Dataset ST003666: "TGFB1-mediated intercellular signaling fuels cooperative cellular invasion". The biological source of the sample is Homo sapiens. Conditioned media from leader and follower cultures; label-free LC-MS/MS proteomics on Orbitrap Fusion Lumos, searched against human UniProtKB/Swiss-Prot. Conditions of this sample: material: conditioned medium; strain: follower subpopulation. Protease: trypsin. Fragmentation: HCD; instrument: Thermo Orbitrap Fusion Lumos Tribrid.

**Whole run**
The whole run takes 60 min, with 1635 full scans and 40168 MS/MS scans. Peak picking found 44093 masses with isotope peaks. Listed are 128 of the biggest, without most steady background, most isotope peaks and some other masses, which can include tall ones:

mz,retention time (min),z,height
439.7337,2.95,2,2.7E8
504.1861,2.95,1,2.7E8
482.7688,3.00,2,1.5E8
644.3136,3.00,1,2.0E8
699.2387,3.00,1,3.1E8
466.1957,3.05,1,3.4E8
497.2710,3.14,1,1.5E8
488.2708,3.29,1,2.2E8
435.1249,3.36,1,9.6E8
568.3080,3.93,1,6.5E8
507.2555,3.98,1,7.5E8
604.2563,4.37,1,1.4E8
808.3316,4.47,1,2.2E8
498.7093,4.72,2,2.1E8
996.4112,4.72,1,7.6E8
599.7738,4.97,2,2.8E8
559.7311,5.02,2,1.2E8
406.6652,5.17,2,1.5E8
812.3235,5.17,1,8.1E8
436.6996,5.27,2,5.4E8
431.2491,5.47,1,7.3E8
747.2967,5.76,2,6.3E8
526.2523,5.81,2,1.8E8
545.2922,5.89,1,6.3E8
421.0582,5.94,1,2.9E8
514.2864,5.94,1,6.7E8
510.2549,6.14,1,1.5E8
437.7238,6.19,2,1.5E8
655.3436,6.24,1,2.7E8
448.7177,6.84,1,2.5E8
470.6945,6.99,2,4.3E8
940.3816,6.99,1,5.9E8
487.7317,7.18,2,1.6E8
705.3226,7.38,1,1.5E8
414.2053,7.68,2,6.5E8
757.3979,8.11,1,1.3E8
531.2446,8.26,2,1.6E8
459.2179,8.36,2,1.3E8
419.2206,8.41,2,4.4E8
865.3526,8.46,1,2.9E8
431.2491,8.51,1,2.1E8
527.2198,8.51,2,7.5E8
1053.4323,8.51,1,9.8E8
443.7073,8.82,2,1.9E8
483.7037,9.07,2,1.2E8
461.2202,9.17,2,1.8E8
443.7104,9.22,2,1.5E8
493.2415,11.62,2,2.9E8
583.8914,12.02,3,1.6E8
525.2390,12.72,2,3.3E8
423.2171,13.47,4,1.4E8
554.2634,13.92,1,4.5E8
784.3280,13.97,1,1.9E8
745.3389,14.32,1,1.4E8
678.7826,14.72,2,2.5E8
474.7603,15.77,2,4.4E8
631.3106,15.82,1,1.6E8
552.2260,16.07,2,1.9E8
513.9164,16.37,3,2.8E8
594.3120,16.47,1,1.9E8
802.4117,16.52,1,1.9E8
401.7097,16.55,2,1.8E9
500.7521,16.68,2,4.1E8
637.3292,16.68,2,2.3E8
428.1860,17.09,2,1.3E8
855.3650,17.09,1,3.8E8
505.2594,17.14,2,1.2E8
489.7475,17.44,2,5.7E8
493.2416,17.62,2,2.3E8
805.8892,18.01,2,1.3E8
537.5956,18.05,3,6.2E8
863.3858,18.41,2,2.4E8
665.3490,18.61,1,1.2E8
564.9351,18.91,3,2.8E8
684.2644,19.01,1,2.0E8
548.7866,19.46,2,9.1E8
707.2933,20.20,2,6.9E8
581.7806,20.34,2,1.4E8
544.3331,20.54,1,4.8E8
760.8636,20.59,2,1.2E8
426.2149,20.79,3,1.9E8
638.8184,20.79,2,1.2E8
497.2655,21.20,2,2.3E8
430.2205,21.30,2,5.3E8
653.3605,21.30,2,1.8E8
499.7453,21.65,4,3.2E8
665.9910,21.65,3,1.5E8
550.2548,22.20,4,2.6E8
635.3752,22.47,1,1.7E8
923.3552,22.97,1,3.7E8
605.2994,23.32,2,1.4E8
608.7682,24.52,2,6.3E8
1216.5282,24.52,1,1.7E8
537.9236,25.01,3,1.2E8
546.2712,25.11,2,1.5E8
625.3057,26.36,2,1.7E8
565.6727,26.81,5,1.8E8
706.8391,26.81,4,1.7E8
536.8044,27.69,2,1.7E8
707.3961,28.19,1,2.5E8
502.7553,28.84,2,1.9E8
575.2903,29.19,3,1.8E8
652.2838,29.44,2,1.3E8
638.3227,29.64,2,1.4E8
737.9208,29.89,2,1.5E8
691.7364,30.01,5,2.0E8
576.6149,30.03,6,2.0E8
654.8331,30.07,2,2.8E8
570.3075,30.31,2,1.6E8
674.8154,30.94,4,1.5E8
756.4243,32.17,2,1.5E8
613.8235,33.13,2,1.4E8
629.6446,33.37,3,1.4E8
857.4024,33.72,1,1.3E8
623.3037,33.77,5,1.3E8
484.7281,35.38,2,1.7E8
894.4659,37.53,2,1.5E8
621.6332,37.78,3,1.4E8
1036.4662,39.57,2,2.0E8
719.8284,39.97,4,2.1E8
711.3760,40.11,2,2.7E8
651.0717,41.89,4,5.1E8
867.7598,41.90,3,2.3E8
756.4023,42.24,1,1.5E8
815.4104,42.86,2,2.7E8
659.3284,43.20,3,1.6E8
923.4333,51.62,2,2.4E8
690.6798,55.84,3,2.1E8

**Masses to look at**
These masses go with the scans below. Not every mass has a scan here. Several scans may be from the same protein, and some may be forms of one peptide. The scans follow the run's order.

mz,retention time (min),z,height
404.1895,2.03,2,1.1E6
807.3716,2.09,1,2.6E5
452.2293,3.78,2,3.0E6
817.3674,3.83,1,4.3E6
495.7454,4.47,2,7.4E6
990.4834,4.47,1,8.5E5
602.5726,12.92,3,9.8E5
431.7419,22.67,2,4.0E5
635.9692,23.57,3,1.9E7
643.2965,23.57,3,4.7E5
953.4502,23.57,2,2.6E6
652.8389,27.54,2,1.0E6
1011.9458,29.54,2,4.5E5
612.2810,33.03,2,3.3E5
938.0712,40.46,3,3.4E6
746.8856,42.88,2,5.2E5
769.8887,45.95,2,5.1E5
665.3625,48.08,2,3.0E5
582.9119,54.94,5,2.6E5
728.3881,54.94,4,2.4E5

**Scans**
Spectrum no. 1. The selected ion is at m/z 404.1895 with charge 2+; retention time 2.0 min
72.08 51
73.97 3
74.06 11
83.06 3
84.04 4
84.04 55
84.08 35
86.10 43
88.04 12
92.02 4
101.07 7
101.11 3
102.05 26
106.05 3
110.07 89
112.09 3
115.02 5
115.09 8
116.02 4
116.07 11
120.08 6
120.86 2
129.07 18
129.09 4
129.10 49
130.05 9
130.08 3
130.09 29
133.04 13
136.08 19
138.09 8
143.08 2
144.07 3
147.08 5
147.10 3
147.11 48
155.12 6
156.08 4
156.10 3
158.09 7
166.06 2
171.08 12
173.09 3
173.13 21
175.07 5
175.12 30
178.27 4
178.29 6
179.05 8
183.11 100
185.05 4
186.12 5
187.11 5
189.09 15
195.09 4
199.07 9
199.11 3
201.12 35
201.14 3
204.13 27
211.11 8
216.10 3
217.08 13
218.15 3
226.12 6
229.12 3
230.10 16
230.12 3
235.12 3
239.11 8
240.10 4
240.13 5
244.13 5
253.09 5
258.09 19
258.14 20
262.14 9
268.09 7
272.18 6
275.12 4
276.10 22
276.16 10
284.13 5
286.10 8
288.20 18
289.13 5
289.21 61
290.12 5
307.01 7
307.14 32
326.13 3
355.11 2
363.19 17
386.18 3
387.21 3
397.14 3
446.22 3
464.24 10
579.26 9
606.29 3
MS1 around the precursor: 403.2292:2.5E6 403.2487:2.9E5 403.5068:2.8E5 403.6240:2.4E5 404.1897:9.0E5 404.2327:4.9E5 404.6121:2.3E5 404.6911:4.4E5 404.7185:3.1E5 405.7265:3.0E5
Candidate: EVDTSEK
Conf.: firm, 98%
Source protein: Nucleobindin-1 (NUCB1, Q02818)
Fragment assignments:
  84.04 imm(E-H2O)
  72.08 imm(V)
  129.10 y1-H2O
  147.11 y1
  84.08 imm(K-NH3)
  201.12 a2
  130.09 y1-NH3
  102.05 a1
  258.14 y2-H2O
  363.19 y3
  88.04 imm(D)
  74.06 imm(T)
  276.16 y2
  464.24 y4
  579.26 y5
  211.11 b2-H2O
  229.12 b2
  446.22 y4-H2O
  101.11 imm(K)
  326.13 b3-H2O

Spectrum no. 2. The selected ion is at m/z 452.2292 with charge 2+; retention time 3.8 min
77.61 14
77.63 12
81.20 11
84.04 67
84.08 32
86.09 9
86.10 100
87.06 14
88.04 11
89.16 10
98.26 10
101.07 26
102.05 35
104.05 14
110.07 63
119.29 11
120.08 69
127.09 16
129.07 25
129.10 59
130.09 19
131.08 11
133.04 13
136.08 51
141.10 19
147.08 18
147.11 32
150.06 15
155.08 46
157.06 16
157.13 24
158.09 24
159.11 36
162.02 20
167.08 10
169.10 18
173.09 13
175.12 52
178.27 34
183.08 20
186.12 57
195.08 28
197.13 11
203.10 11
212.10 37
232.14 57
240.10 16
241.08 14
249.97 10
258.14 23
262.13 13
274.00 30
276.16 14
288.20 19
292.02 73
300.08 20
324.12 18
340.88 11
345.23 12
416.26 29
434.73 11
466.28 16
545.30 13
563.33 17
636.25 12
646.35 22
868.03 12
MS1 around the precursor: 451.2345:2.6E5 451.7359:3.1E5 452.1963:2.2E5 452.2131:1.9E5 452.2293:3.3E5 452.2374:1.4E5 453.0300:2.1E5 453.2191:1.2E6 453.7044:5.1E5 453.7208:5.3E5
Candidate: QETEALGR
Conf.: firm, 99%
Source protein: Nucleobindin-1 (NUCB1, Q02818)
Fragment assignments:
  86.10 imm(L/I)
  84.04 imm(E-H2O)
  232.14 y2
  175.12 y1
  102.05 imm(E)
  416.26 y4
  101.07 a1
  158.09 y1-NH3
  646.35 y6
  240.10 b2-H2O
  241.08 b2-NH3
  545.30 y5
  345.23 y3

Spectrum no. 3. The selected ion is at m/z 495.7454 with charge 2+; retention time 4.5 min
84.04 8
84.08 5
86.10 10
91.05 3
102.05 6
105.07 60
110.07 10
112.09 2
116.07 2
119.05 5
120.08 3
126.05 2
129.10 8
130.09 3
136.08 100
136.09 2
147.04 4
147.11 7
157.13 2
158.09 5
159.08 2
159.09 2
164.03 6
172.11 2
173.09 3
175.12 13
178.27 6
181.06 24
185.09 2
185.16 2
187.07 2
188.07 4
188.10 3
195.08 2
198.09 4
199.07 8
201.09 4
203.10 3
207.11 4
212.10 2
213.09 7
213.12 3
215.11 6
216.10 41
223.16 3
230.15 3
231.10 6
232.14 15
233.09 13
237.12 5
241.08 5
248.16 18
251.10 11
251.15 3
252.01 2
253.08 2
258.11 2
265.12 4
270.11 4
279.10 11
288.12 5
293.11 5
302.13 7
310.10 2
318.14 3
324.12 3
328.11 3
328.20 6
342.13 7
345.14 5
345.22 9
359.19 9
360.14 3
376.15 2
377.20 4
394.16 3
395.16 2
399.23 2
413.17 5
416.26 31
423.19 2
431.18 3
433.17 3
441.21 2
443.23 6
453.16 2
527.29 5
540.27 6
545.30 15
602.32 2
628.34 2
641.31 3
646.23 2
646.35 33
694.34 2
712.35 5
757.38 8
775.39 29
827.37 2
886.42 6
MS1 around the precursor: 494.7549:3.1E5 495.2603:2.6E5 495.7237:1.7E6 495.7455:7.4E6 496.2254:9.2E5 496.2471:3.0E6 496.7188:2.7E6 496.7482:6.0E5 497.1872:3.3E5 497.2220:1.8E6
Compared with scan 2, the neutral mass is about 87.03 Da heavier. Recurring here: scan 2's y1, y2, y3, y4, y5 and y6.
Candidate: SQETEALGR
Conf.: firm, 99%
Source protein: Nucleobindin-1 (NUCB1, Q02818)
Fragment assignments:
  216.10 b2
  646.35 y6
  416.26 y4
  775.39 y7
  232.14 y2
  545.30 y5
  175.12 y1
  86.10 imm(L/I)
  345.22 y3
  757.38 y7-H2O
  84.04 imm(E-H2O)
  199.07 b2-NH3
  302.13 internal-TEA
  342.13 internal-ETE-H2O
  215.11 y2-NH3
  328.20 y3-NH3
  886.42 y8-NH3
  443.23 y8-H2O^2
  102.05 imm(E)
  345.14 b3
  527.29 y5-H2O
  158.09 y1-NH3
  198.09 b2-H2O
  328.11 b3-NH3
  188.10 a2
  360.14 internal-ETE
  431.18 internal-ETEA
  112.09 imm(R-NH3)
  399.23 y4-NH3
  628.34 y6-H2O

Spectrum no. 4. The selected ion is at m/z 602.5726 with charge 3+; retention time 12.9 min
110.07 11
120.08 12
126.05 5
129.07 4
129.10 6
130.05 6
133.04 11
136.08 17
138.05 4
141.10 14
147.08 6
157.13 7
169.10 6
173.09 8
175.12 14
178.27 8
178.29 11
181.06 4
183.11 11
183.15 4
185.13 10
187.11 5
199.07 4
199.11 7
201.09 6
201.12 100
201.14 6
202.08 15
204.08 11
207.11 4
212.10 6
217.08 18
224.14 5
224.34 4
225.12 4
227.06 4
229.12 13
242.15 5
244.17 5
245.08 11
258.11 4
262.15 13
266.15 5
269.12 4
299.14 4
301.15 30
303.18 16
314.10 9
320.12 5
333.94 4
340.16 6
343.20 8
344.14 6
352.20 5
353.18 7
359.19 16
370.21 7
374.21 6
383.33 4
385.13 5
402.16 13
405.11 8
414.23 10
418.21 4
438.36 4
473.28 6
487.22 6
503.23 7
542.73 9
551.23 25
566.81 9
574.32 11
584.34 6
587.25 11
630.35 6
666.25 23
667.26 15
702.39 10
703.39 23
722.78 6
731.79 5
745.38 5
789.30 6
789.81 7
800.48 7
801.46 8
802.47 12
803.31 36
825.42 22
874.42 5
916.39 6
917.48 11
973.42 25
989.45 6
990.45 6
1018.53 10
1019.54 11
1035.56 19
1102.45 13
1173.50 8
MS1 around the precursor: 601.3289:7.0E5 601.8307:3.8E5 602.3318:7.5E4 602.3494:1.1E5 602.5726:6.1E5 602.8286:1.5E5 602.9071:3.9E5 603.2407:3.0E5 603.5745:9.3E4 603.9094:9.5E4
Candidate: DLDEC[Carbamidomethyl]AEGLHDC[Carbamidomethyl]ESR
Conf.: firm, 99%
Source protein: Fibrillin-2 (FBN2, P35556)
Fragment assignments:
  201.12 a2
  803.31 y6
  973.42 y8
  551.23 y4
  666.25 y5
  667.26 y11^2
  175.12 y1
  229.12 b2
  1102.45 y9
  402.16 y6^2
  262.15 y2
  587.25 y10^2
  110.07 imm(H)
  133.04 imm(C(cam))
  542.73 y9-H2O^2
  405.11 internal-DEC[Carbamidomethyl]
  1173.50 y10
  789.81 y13^2+i
  789.30 y13^2
  344.14 b3
  722.78 y12-H2O^2
  487.22 y8^2
  916.39 y7
  731.79 y12^2
  258.11 internal-AEG

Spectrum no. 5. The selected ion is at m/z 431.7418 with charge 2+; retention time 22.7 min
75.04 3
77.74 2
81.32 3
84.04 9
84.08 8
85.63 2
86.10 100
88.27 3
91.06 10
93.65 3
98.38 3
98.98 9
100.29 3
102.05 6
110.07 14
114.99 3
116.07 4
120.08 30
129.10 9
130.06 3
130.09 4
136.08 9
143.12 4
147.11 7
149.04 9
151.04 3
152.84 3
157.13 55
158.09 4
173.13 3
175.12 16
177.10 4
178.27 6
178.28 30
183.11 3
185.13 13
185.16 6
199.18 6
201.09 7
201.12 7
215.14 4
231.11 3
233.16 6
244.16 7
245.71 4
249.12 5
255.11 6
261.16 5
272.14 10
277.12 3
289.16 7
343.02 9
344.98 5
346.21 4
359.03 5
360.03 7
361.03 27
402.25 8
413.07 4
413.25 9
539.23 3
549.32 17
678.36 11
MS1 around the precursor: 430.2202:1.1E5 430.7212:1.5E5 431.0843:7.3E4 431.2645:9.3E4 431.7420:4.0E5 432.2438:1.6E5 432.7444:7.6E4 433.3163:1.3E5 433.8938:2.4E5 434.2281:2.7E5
Candidate: ALEFLNR
Conf.: good, 85%
Other possibilities: IAEFLNR, speculative, 10%
The evidence is split between these peptides.
Source protein: Stress-induced-phosphoprotein 1 (STIP1, P31948) (or a close relative)
Fragment assignments for the leading candidate:
  86.10 imm(L/I)
  157.13 a2
  120.08 imm(F)
  549.32 y4
  175.12 y1
  185.13 b2
  678.36 y5
  272.14 y2-NH3
  84.04 imm(E-H2O)
  402.25 y3
  289.16 y2
  233.16 internal-FL-CO
  102.05 imm(E)
  261.16 internal-FL
  249.12 internal-EF-CO
  158.09 y1-NH3
  277.12 internal-EF

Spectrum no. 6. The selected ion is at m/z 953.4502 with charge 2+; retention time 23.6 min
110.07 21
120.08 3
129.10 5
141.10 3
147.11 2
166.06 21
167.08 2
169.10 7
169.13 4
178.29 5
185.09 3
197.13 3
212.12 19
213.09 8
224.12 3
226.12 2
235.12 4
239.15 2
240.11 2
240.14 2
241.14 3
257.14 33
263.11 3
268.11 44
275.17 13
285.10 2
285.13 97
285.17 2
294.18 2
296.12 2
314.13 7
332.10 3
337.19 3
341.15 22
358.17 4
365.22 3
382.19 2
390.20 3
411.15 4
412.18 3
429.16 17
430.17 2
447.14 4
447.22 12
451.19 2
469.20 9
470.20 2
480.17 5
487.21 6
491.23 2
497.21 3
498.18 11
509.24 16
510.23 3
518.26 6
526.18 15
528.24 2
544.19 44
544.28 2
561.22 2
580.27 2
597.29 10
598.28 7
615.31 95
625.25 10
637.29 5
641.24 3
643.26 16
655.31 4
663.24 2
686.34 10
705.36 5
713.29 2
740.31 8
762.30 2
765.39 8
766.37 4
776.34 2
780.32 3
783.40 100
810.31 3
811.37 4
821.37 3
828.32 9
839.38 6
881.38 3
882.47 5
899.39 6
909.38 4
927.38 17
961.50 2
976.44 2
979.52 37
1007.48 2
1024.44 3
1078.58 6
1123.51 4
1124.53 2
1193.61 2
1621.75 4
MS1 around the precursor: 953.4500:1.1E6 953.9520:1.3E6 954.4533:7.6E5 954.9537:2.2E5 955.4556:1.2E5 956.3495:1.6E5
Candidate: FHPDTDDVPVPAPAGDQK
Conf.: firm, 99%
Source protein: Nucleobindin-1 (NUCB1, Q02818)
Fragment assignments:
  783.40 y8
  285.13 b2
  615.31 y6
  544.19 internal-PDTDD
  979.52 y10
  257.14 a2
  341.15 internal-PAGD
  110.07 imm(H)
  429.16 internal-PDTD
  927.38 b8
  509.24 internal-PAPAGD
  643.26 internal-PDTDDV
  275.17 y2
  447.22 y4
  686.34 y7
  597.29 y6-H2O
  828.32 b7
  469.20 internal-PAGDQ
  213.09 internal-PD
  765.39 y8-H2O
  314.13 internal-PDT
  169.10 internal-PA
  598.28 y6-NH3
  1078.58 y11
  899.39 a8
  518.26 y5
  637.29 b12-H2O^2
  882.47 y9
  129.10 y1-H2O
  705.36 y14^2
  766.37 y8-NH3
  1621.75 y16
  1123.51 b10
  169.13 internal-VP-CO
  447.14 internal-DTDD
  235.12 internal-HP
  909.38 b8-H2O
  197.13 internal-VP
  390.20 y3
  141.10 internal-PA-CO
  120.08 imm(F)
  185.09 internal-PD-CO
  1024.44 b9
  337.19 internal-PAPA
  365.22 internal-PVPA
  810.31 b7-H2O
  497.21 b4
  382.19 b3
  961.50 y10-H2O
  240.14 internal-APA
  713.29 b6
  1193.61 y12
  451.19 internal-HPDT
  296.12 internal-PDT-H2O
  147.11 y1
  294.18 internal-PVP
  226.12 internal-PAG

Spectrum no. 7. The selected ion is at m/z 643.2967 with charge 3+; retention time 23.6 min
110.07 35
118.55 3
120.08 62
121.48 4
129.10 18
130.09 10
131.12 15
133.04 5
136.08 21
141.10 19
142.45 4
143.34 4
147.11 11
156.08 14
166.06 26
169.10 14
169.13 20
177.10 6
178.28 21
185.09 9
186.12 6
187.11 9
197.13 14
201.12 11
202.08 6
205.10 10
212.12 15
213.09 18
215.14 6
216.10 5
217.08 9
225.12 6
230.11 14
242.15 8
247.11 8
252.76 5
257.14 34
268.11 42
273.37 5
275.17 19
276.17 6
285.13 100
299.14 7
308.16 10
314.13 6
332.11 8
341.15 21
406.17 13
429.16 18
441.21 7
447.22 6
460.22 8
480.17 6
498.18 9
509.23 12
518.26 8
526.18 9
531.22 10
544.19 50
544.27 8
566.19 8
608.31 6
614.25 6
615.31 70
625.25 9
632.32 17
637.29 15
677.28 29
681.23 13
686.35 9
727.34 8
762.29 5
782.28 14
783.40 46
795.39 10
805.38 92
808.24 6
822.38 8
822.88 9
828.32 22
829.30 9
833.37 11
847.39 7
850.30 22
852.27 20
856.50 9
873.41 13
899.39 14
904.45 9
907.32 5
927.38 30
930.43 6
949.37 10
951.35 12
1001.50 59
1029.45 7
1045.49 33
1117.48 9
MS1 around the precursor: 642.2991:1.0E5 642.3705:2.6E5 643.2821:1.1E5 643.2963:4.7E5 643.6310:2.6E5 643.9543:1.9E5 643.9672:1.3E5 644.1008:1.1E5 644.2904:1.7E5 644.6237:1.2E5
Candidate: unidentified

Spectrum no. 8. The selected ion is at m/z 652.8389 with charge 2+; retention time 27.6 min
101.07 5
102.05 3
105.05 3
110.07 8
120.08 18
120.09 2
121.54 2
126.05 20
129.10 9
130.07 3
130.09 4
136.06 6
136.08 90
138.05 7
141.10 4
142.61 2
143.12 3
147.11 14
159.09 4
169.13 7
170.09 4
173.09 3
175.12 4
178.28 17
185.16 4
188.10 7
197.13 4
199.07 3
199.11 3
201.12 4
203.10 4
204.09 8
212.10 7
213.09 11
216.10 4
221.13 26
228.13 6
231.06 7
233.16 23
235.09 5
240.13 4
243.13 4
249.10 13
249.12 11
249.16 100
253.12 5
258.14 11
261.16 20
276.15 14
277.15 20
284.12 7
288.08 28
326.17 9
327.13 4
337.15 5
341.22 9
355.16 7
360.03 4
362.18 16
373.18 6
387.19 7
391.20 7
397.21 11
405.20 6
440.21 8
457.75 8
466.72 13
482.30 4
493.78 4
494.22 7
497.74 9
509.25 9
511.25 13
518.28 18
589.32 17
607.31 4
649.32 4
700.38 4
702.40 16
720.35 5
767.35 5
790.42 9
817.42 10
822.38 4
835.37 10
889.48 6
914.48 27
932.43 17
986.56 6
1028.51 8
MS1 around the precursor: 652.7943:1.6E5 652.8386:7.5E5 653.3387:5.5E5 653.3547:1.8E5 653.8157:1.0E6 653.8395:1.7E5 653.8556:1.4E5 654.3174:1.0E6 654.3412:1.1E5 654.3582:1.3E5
Candidate: YINPDLALEEK
Conf.: firm, 99%
Source protein: Stress-induced-phosphoprotein 1 (STIP1, P31948)
Fragment assignments:
  249.16 a2
  136.08 imm(Y)
  914.48 y8
  277.15 b2
  518.28 y4
  589.32 y5
  702.40 y6
  147.11 y1
  276.15 y2
  397.21 internal-PDLA
  258.14 y2-H2O
  817.42 y7
  326.17 internal-PDL
  129.10 y1-H2O
  1028.51 y9
  440.21 internal-INPD
  457.75 y8^2
  391.20 b3
  387.19 y3-H2O
  405.20 y3
  130.09 y1-NH3
  327.13 internal-NPD
  102.05 imm(E)

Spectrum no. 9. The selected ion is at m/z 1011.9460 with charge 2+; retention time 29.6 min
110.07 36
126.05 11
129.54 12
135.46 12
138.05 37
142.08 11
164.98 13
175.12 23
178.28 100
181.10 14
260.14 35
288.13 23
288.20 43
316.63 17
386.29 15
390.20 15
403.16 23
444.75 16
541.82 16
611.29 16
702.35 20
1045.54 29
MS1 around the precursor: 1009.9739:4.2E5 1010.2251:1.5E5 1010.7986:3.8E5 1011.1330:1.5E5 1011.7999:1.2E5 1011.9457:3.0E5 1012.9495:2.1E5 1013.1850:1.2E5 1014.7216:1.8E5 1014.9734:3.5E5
Candidate: TWDTETEDLTENGQDLR
Conf.: good, 90%
Source protein: MHC class I polypeptide-related sequence B (MICB, Q29980)
Fragment assignments:
  288.20 y2
  260.14 a2
  1045.54 y9
  175.12 y1
  288.13 b2
  403.16 b3
  702.35 y6

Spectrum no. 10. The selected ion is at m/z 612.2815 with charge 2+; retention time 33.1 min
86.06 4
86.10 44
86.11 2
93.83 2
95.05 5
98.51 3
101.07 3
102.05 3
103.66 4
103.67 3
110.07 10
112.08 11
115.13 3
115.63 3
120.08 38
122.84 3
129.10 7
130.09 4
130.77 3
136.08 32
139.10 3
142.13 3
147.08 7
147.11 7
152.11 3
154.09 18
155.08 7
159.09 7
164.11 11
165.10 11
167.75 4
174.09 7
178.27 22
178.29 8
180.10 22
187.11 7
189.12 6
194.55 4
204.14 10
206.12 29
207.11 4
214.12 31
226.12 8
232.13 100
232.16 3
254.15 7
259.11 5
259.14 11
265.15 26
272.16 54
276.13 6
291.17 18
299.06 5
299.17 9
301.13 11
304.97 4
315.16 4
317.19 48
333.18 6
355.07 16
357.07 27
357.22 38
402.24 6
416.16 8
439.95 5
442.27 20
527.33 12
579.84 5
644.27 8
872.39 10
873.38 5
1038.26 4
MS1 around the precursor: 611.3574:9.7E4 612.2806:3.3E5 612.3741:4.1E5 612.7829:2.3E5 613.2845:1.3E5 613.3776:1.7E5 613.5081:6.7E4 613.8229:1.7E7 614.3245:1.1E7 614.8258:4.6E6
Candidate: YHDLDIDYIG
Conf.: tentative, 50%
Source protein: Galactocerebrosidase (GALC, P54803), if the peptide is right
Fragment assignments:
  86.10 imm(L/I)
  136.08 imm(Y)
  301.13 b2
  110.07 imm(H)
  872.39 b7
  416.16 b3
  644.27 b5
  189.12 y2

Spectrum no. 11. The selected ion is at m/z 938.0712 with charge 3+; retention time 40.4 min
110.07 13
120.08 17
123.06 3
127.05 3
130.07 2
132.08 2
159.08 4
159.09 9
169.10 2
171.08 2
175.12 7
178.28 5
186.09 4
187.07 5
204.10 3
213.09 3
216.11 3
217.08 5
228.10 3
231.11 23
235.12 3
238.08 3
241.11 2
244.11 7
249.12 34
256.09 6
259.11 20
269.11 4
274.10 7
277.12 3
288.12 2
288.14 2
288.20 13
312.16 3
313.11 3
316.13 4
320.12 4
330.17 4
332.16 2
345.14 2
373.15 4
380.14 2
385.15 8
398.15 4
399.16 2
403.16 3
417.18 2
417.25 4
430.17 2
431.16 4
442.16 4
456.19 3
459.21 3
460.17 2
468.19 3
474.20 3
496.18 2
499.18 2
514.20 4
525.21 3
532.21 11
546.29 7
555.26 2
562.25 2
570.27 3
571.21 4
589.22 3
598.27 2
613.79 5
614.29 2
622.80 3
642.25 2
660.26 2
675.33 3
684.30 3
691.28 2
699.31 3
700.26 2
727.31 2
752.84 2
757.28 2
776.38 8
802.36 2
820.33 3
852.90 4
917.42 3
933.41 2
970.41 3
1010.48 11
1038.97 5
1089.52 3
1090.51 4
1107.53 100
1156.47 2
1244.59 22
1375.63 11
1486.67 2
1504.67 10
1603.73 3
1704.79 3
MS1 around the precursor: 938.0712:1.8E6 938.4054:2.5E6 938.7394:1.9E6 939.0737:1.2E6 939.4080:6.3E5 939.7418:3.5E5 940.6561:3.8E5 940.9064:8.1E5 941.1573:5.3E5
Candidate: EFGDTGEGWETVEMHPAYTEEELR
Conf.: firm, 99%
Source protein: Nucleobindin-1 (NUCB1, Q02818)
Fragment assignments:
  1107.53 y9
  249.12 a2
  1244.59 y10
  259.11 b2-H2O
  120.08 imm(F)
  288.20 y2
  110.07 imm(H)
  1375.63 y11
  1010.48 y8
  532.21 b5-H2O
  1504.67 y12
  159.09 imm(W)
  776.38 y6
  175.12 y1
  274.10 internal-GDT
  546.29 y4
  244.11 internal-GW
  256.09 internal-GDT-H2O
  613.79 y10-H2O^2
  217.08 internal-DT
  1038.97 y17^2
  187.07 internal-GE
  316.13 b3-H2O
  398.15 internal-EMH
  417.25 y3
  373.15 internal-EGW
  852.90 y14^2
  431.16 b4-H2O
  159.08 internal-TG
  1090.51 y9-NH3
  269.11 internal-MH
  330.17 internal-ETV
  320.12 internal-FGD
  277.12 b2
  589.22 b6-H2O
  622.80 y10^2
  1089.52 y9-H2O
  675.33 y5
  312.16 internal-ETV-H2O
  459.21 internal-ETVE
  917.42 y15^2
  474.20 internal-GWET
  1704.79 y14
  216.11 internal-GW-CO
  235.12 internal-HP
  1603.73 y13
  752.84 y12^2
  169.10 internal-PA
  241.11 internal-MH-CO
  614.29 y10-NH3^2
  562.25 internal-PAYTE
  1486.67 y12-H2O
  430.17 internal-GEGW
  380.14 internal-EMH-H2O
  332.16 internal-PAY
  417.18 internal-WET
  345.14 internal-TGEG

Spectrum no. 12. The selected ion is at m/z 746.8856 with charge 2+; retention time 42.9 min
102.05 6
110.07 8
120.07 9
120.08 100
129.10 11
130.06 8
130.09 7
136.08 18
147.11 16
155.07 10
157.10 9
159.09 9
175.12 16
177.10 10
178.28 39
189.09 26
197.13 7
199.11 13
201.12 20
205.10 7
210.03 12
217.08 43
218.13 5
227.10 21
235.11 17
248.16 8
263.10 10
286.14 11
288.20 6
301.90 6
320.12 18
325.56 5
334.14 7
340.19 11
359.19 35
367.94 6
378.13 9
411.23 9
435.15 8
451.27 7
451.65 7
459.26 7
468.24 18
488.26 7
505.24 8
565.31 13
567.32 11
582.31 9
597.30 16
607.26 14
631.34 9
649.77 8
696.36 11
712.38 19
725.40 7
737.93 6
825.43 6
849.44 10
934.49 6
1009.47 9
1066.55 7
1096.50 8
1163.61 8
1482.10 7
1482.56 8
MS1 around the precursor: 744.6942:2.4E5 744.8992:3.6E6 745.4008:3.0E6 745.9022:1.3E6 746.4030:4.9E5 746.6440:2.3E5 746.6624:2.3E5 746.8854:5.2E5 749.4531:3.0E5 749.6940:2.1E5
Candidate: SEIPELQVWYTK
Conf.: firm, 99%
Source protein: Galactocerebrosidase (GALC, P54803)
Fragment assignments:
  217.08 b2
  189.09 a2
  468.24 internal-PELQ
  136.08 imm(Y)
  147.11 y1
  597.30 y4
  340.19 internal-EIP
  129.10 y1-H2O
  696.36 y5
  567.32 internal-PELQV
  582.31 y9^2
  159.09 imm(W)
  411.23 y3
  248.16 y2
  1163.61 y9
  1066.55 y8
  130.09 y1-NH3
  102.05 imm(E)

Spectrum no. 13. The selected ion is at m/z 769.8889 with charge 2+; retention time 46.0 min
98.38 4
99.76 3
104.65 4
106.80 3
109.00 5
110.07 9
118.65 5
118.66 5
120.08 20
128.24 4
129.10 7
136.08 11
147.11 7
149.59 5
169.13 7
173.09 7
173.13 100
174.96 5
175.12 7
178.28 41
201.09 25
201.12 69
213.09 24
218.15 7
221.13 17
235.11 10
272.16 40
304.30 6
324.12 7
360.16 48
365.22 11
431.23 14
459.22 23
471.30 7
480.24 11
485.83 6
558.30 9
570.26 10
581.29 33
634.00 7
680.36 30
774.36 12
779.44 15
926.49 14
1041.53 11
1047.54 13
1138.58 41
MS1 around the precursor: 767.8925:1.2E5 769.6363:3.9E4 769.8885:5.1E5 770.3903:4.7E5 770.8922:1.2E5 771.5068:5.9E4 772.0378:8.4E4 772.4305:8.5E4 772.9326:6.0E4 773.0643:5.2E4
Candidate: SLAEPDFVVTDFAK
Conf.: firm, 99%
Source protein: Ubiquitin-like modifier-activating enzyme 1 (UBA1, P22314)
Fragment assignments:
  173.13 a2
  201.12 b2
  360.16 internal-PDF
  1138.58 y10
  272.16 b3
  581.29 y5
  680.36 y6
  201.09 internal-AE
  213.09 internal-PD
  459.22 internal-PDFV
  120.08 imm(F)
  779.44 y7
  926.49 y8
  480.24 y4
  365.22 y3
  1041.53 y9
  558.30 internal-PDFVV
  147.11 y1
  129.10 y1-H2O
  218.15 y2
  173.09 internal-AE-CO

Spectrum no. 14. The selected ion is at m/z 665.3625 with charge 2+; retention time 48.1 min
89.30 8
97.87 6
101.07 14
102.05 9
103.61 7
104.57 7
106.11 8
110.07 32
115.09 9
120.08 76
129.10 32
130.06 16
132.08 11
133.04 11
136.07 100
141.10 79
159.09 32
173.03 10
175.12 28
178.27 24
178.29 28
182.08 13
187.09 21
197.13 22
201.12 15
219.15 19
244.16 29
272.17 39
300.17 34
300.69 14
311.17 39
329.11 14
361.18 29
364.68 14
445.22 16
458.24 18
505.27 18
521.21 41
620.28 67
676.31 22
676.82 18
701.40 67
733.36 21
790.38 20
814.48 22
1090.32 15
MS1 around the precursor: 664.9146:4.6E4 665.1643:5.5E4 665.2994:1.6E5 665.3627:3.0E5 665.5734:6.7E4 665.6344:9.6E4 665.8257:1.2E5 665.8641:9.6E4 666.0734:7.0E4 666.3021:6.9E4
Candidate: LWTDIPVNFPK
Conf.: firm, 99%
Source protein: Galactocerebrosidase (GALC, P54803)
Fragment assignments:
  120.08 imm(F)
  701.40 y6
  272.17 a2
  311.17 internal-PVN
  300.17 b2
  129.10 y1-H2O
  159.09 imm(W)
  244.16 y2
  361.18 internal-VNF
  814.48 y7
  505.27 y4
  458.24 internal-PVNF

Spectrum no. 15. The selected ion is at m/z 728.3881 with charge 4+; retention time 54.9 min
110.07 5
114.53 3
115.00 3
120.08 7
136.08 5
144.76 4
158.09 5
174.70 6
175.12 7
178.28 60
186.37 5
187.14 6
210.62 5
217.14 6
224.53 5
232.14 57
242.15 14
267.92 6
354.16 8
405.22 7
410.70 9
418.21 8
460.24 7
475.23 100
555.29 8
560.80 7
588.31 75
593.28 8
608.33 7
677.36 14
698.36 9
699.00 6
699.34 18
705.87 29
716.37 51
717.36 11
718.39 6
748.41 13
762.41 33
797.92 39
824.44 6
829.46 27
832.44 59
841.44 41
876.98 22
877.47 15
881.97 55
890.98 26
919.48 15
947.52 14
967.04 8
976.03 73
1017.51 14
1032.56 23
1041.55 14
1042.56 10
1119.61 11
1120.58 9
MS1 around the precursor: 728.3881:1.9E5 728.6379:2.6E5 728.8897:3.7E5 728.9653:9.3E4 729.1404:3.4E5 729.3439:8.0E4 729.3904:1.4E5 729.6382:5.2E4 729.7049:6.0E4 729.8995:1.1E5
Candidate: SRPHDNIVISPHGIASVLGMLQLGADGR
Conf.: firm, 99%
Source protein: Glia-derived nexin (SERPINE2, P07093)
Fragment assignments:
  475.23 y5
  588.31 y6
  976.03 b19^2
  832.44 b16-H2O^2
  232.14 y2
  881.97 b17-H2O^2
  716.37 y7
  841.44 b16^2
  797.92 b15^2
  762.41 b14^2
  705.87 b13^2
  829.46 y8
  890.98 b17^2
  1032.56 b9
  699.34 y7-NH3
  919.48 b8
  1041.55 b20^2
  242.15 internal-LQ
  1017.51 y10
  947.52 b18^2
  677.36 b12^2
  1119.61 b10
  698.36 y7-H2O
  410.70 b7^2
  593.28 b5
  418.21 y4
  967.04 b19-H2O^2
  354.16 b6^2
  175.12 y1
  405.22 internal-PHGI
  460.24 b8^2
  110.07 imm(H)
  158.09 y1-NH3

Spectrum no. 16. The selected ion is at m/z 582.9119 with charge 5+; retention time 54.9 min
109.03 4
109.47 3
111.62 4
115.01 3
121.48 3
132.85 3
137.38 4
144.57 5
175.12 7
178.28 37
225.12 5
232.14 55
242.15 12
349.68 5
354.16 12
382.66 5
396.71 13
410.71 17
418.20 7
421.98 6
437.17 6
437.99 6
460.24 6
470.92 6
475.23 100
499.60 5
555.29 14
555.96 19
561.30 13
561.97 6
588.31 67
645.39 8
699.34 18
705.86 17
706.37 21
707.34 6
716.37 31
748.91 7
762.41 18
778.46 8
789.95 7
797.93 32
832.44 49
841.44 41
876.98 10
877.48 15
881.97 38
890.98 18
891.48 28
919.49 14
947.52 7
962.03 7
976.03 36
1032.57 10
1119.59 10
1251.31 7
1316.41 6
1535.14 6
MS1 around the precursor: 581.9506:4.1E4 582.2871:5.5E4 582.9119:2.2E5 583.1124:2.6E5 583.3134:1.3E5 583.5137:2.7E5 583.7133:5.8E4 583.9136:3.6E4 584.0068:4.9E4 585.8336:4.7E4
Same neutral mass as scan 15, at another charge and at about the same time. The peaks in common include scan 15's b18^2, b19^2, y1, y2, y4, y5, y6 and y7.
Candidate: SRPHDNIVISPHGIASVLGMLQLGADGR
Conf.: firm, 99%
Source protein: Glia-derived nexin (SERPINE2, P07093)
Fragment assignments:
  475.23 y5
  588.31 y6
  232.14 y2
  832.44 b16-H2O^2
  841.44 b16^2
  881.97 b17-H2O^2
  976.03 b19^2
  797.93 b15^2
  716.37 y7
  891.48 a8
  706.37 b13^2+i
  890.98 b17^2
  762.41 b14^2
  699.34 y7-NH3
  705.86 b13^2
  410.71 b7^2
  919.49 b8
  561.30 b16^3
  354.16 b6^2
  242.15 internal-LQ
  1032.57 b9
  1119.59 b10
  175.12 y1
  418.20 y4
  947.52 b18^2
  470.92 b13^3
  460.24 b8^2
  349.68 y7-H2O^2

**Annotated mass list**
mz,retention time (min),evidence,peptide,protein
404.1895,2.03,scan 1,EVDTSEK,NUCB1
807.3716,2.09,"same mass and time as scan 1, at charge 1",EVDTSEK,NUCB1
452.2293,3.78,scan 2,QETEALGR,NUCB1
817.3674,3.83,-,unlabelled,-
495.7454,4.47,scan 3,SQETEALGR,NUCB1
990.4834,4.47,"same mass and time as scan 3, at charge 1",SQETEALGR,NUCB1
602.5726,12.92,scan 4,DLDEC[Carbamidomethyl]AEGLHDC[Carbamidomethyl]ESR,FBN2
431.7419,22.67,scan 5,ALEFLNR,STIP1 (or a close relative)
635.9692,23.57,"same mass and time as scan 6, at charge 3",FHPDTDDVPVPAPAGDQK,NUCB1
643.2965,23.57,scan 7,unlabelled,-
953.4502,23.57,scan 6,FHPDTDDVPVPAPAGDQK,NUCB1
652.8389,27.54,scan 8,YINPDLALEEK,STIP1
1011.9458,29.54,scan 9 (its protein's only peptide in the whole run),TWDTETEDLTENGQDLR,MICB (rests on one peptide)
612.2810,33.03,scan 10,YHDLDIDYIG (uncertain),"GALC, if the peptide is right"
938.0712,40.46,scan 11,EFGDTGEGWETVEMHPAYTEEELR,NUCB1
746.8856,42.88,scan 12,SEIPELQVWYTK,GALC
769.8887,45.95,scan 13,SLAEPDFVVTDFAK,UBA1
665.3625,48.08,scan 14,LWTDIPVNFPK,GALC
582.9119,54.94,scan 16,SRPHDNIVISPHGIASVLGMLQLGADGR,SERPINE2
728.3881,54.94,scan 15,SRPHDNIVISPHGIASVLGMLQLGADGR,SERPINE2

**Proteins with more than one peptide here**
- Scans 1, 2, 3, 6 and 11: 5 peptides of Nucleobindin-1 (NUCB1, Q02818). These scans cover residues 325-348, 369-377 and 422-446 of its 461 residues.
- Scans 5 and 8: 2 peptides of Stress-induced-phosphoprotein 1 (STIP1, P31948). These scans cover residues 81-87 and 354-364 of its 543 residues. 1 of the peptides could also come from a close relative.
- Scans 12 and 14: 2 peptides of Galactocerebrosidase (GALC, P54803). These scans cover residues 418-429 and 650-660 of its 685 residues. Scan 10 may belong here too.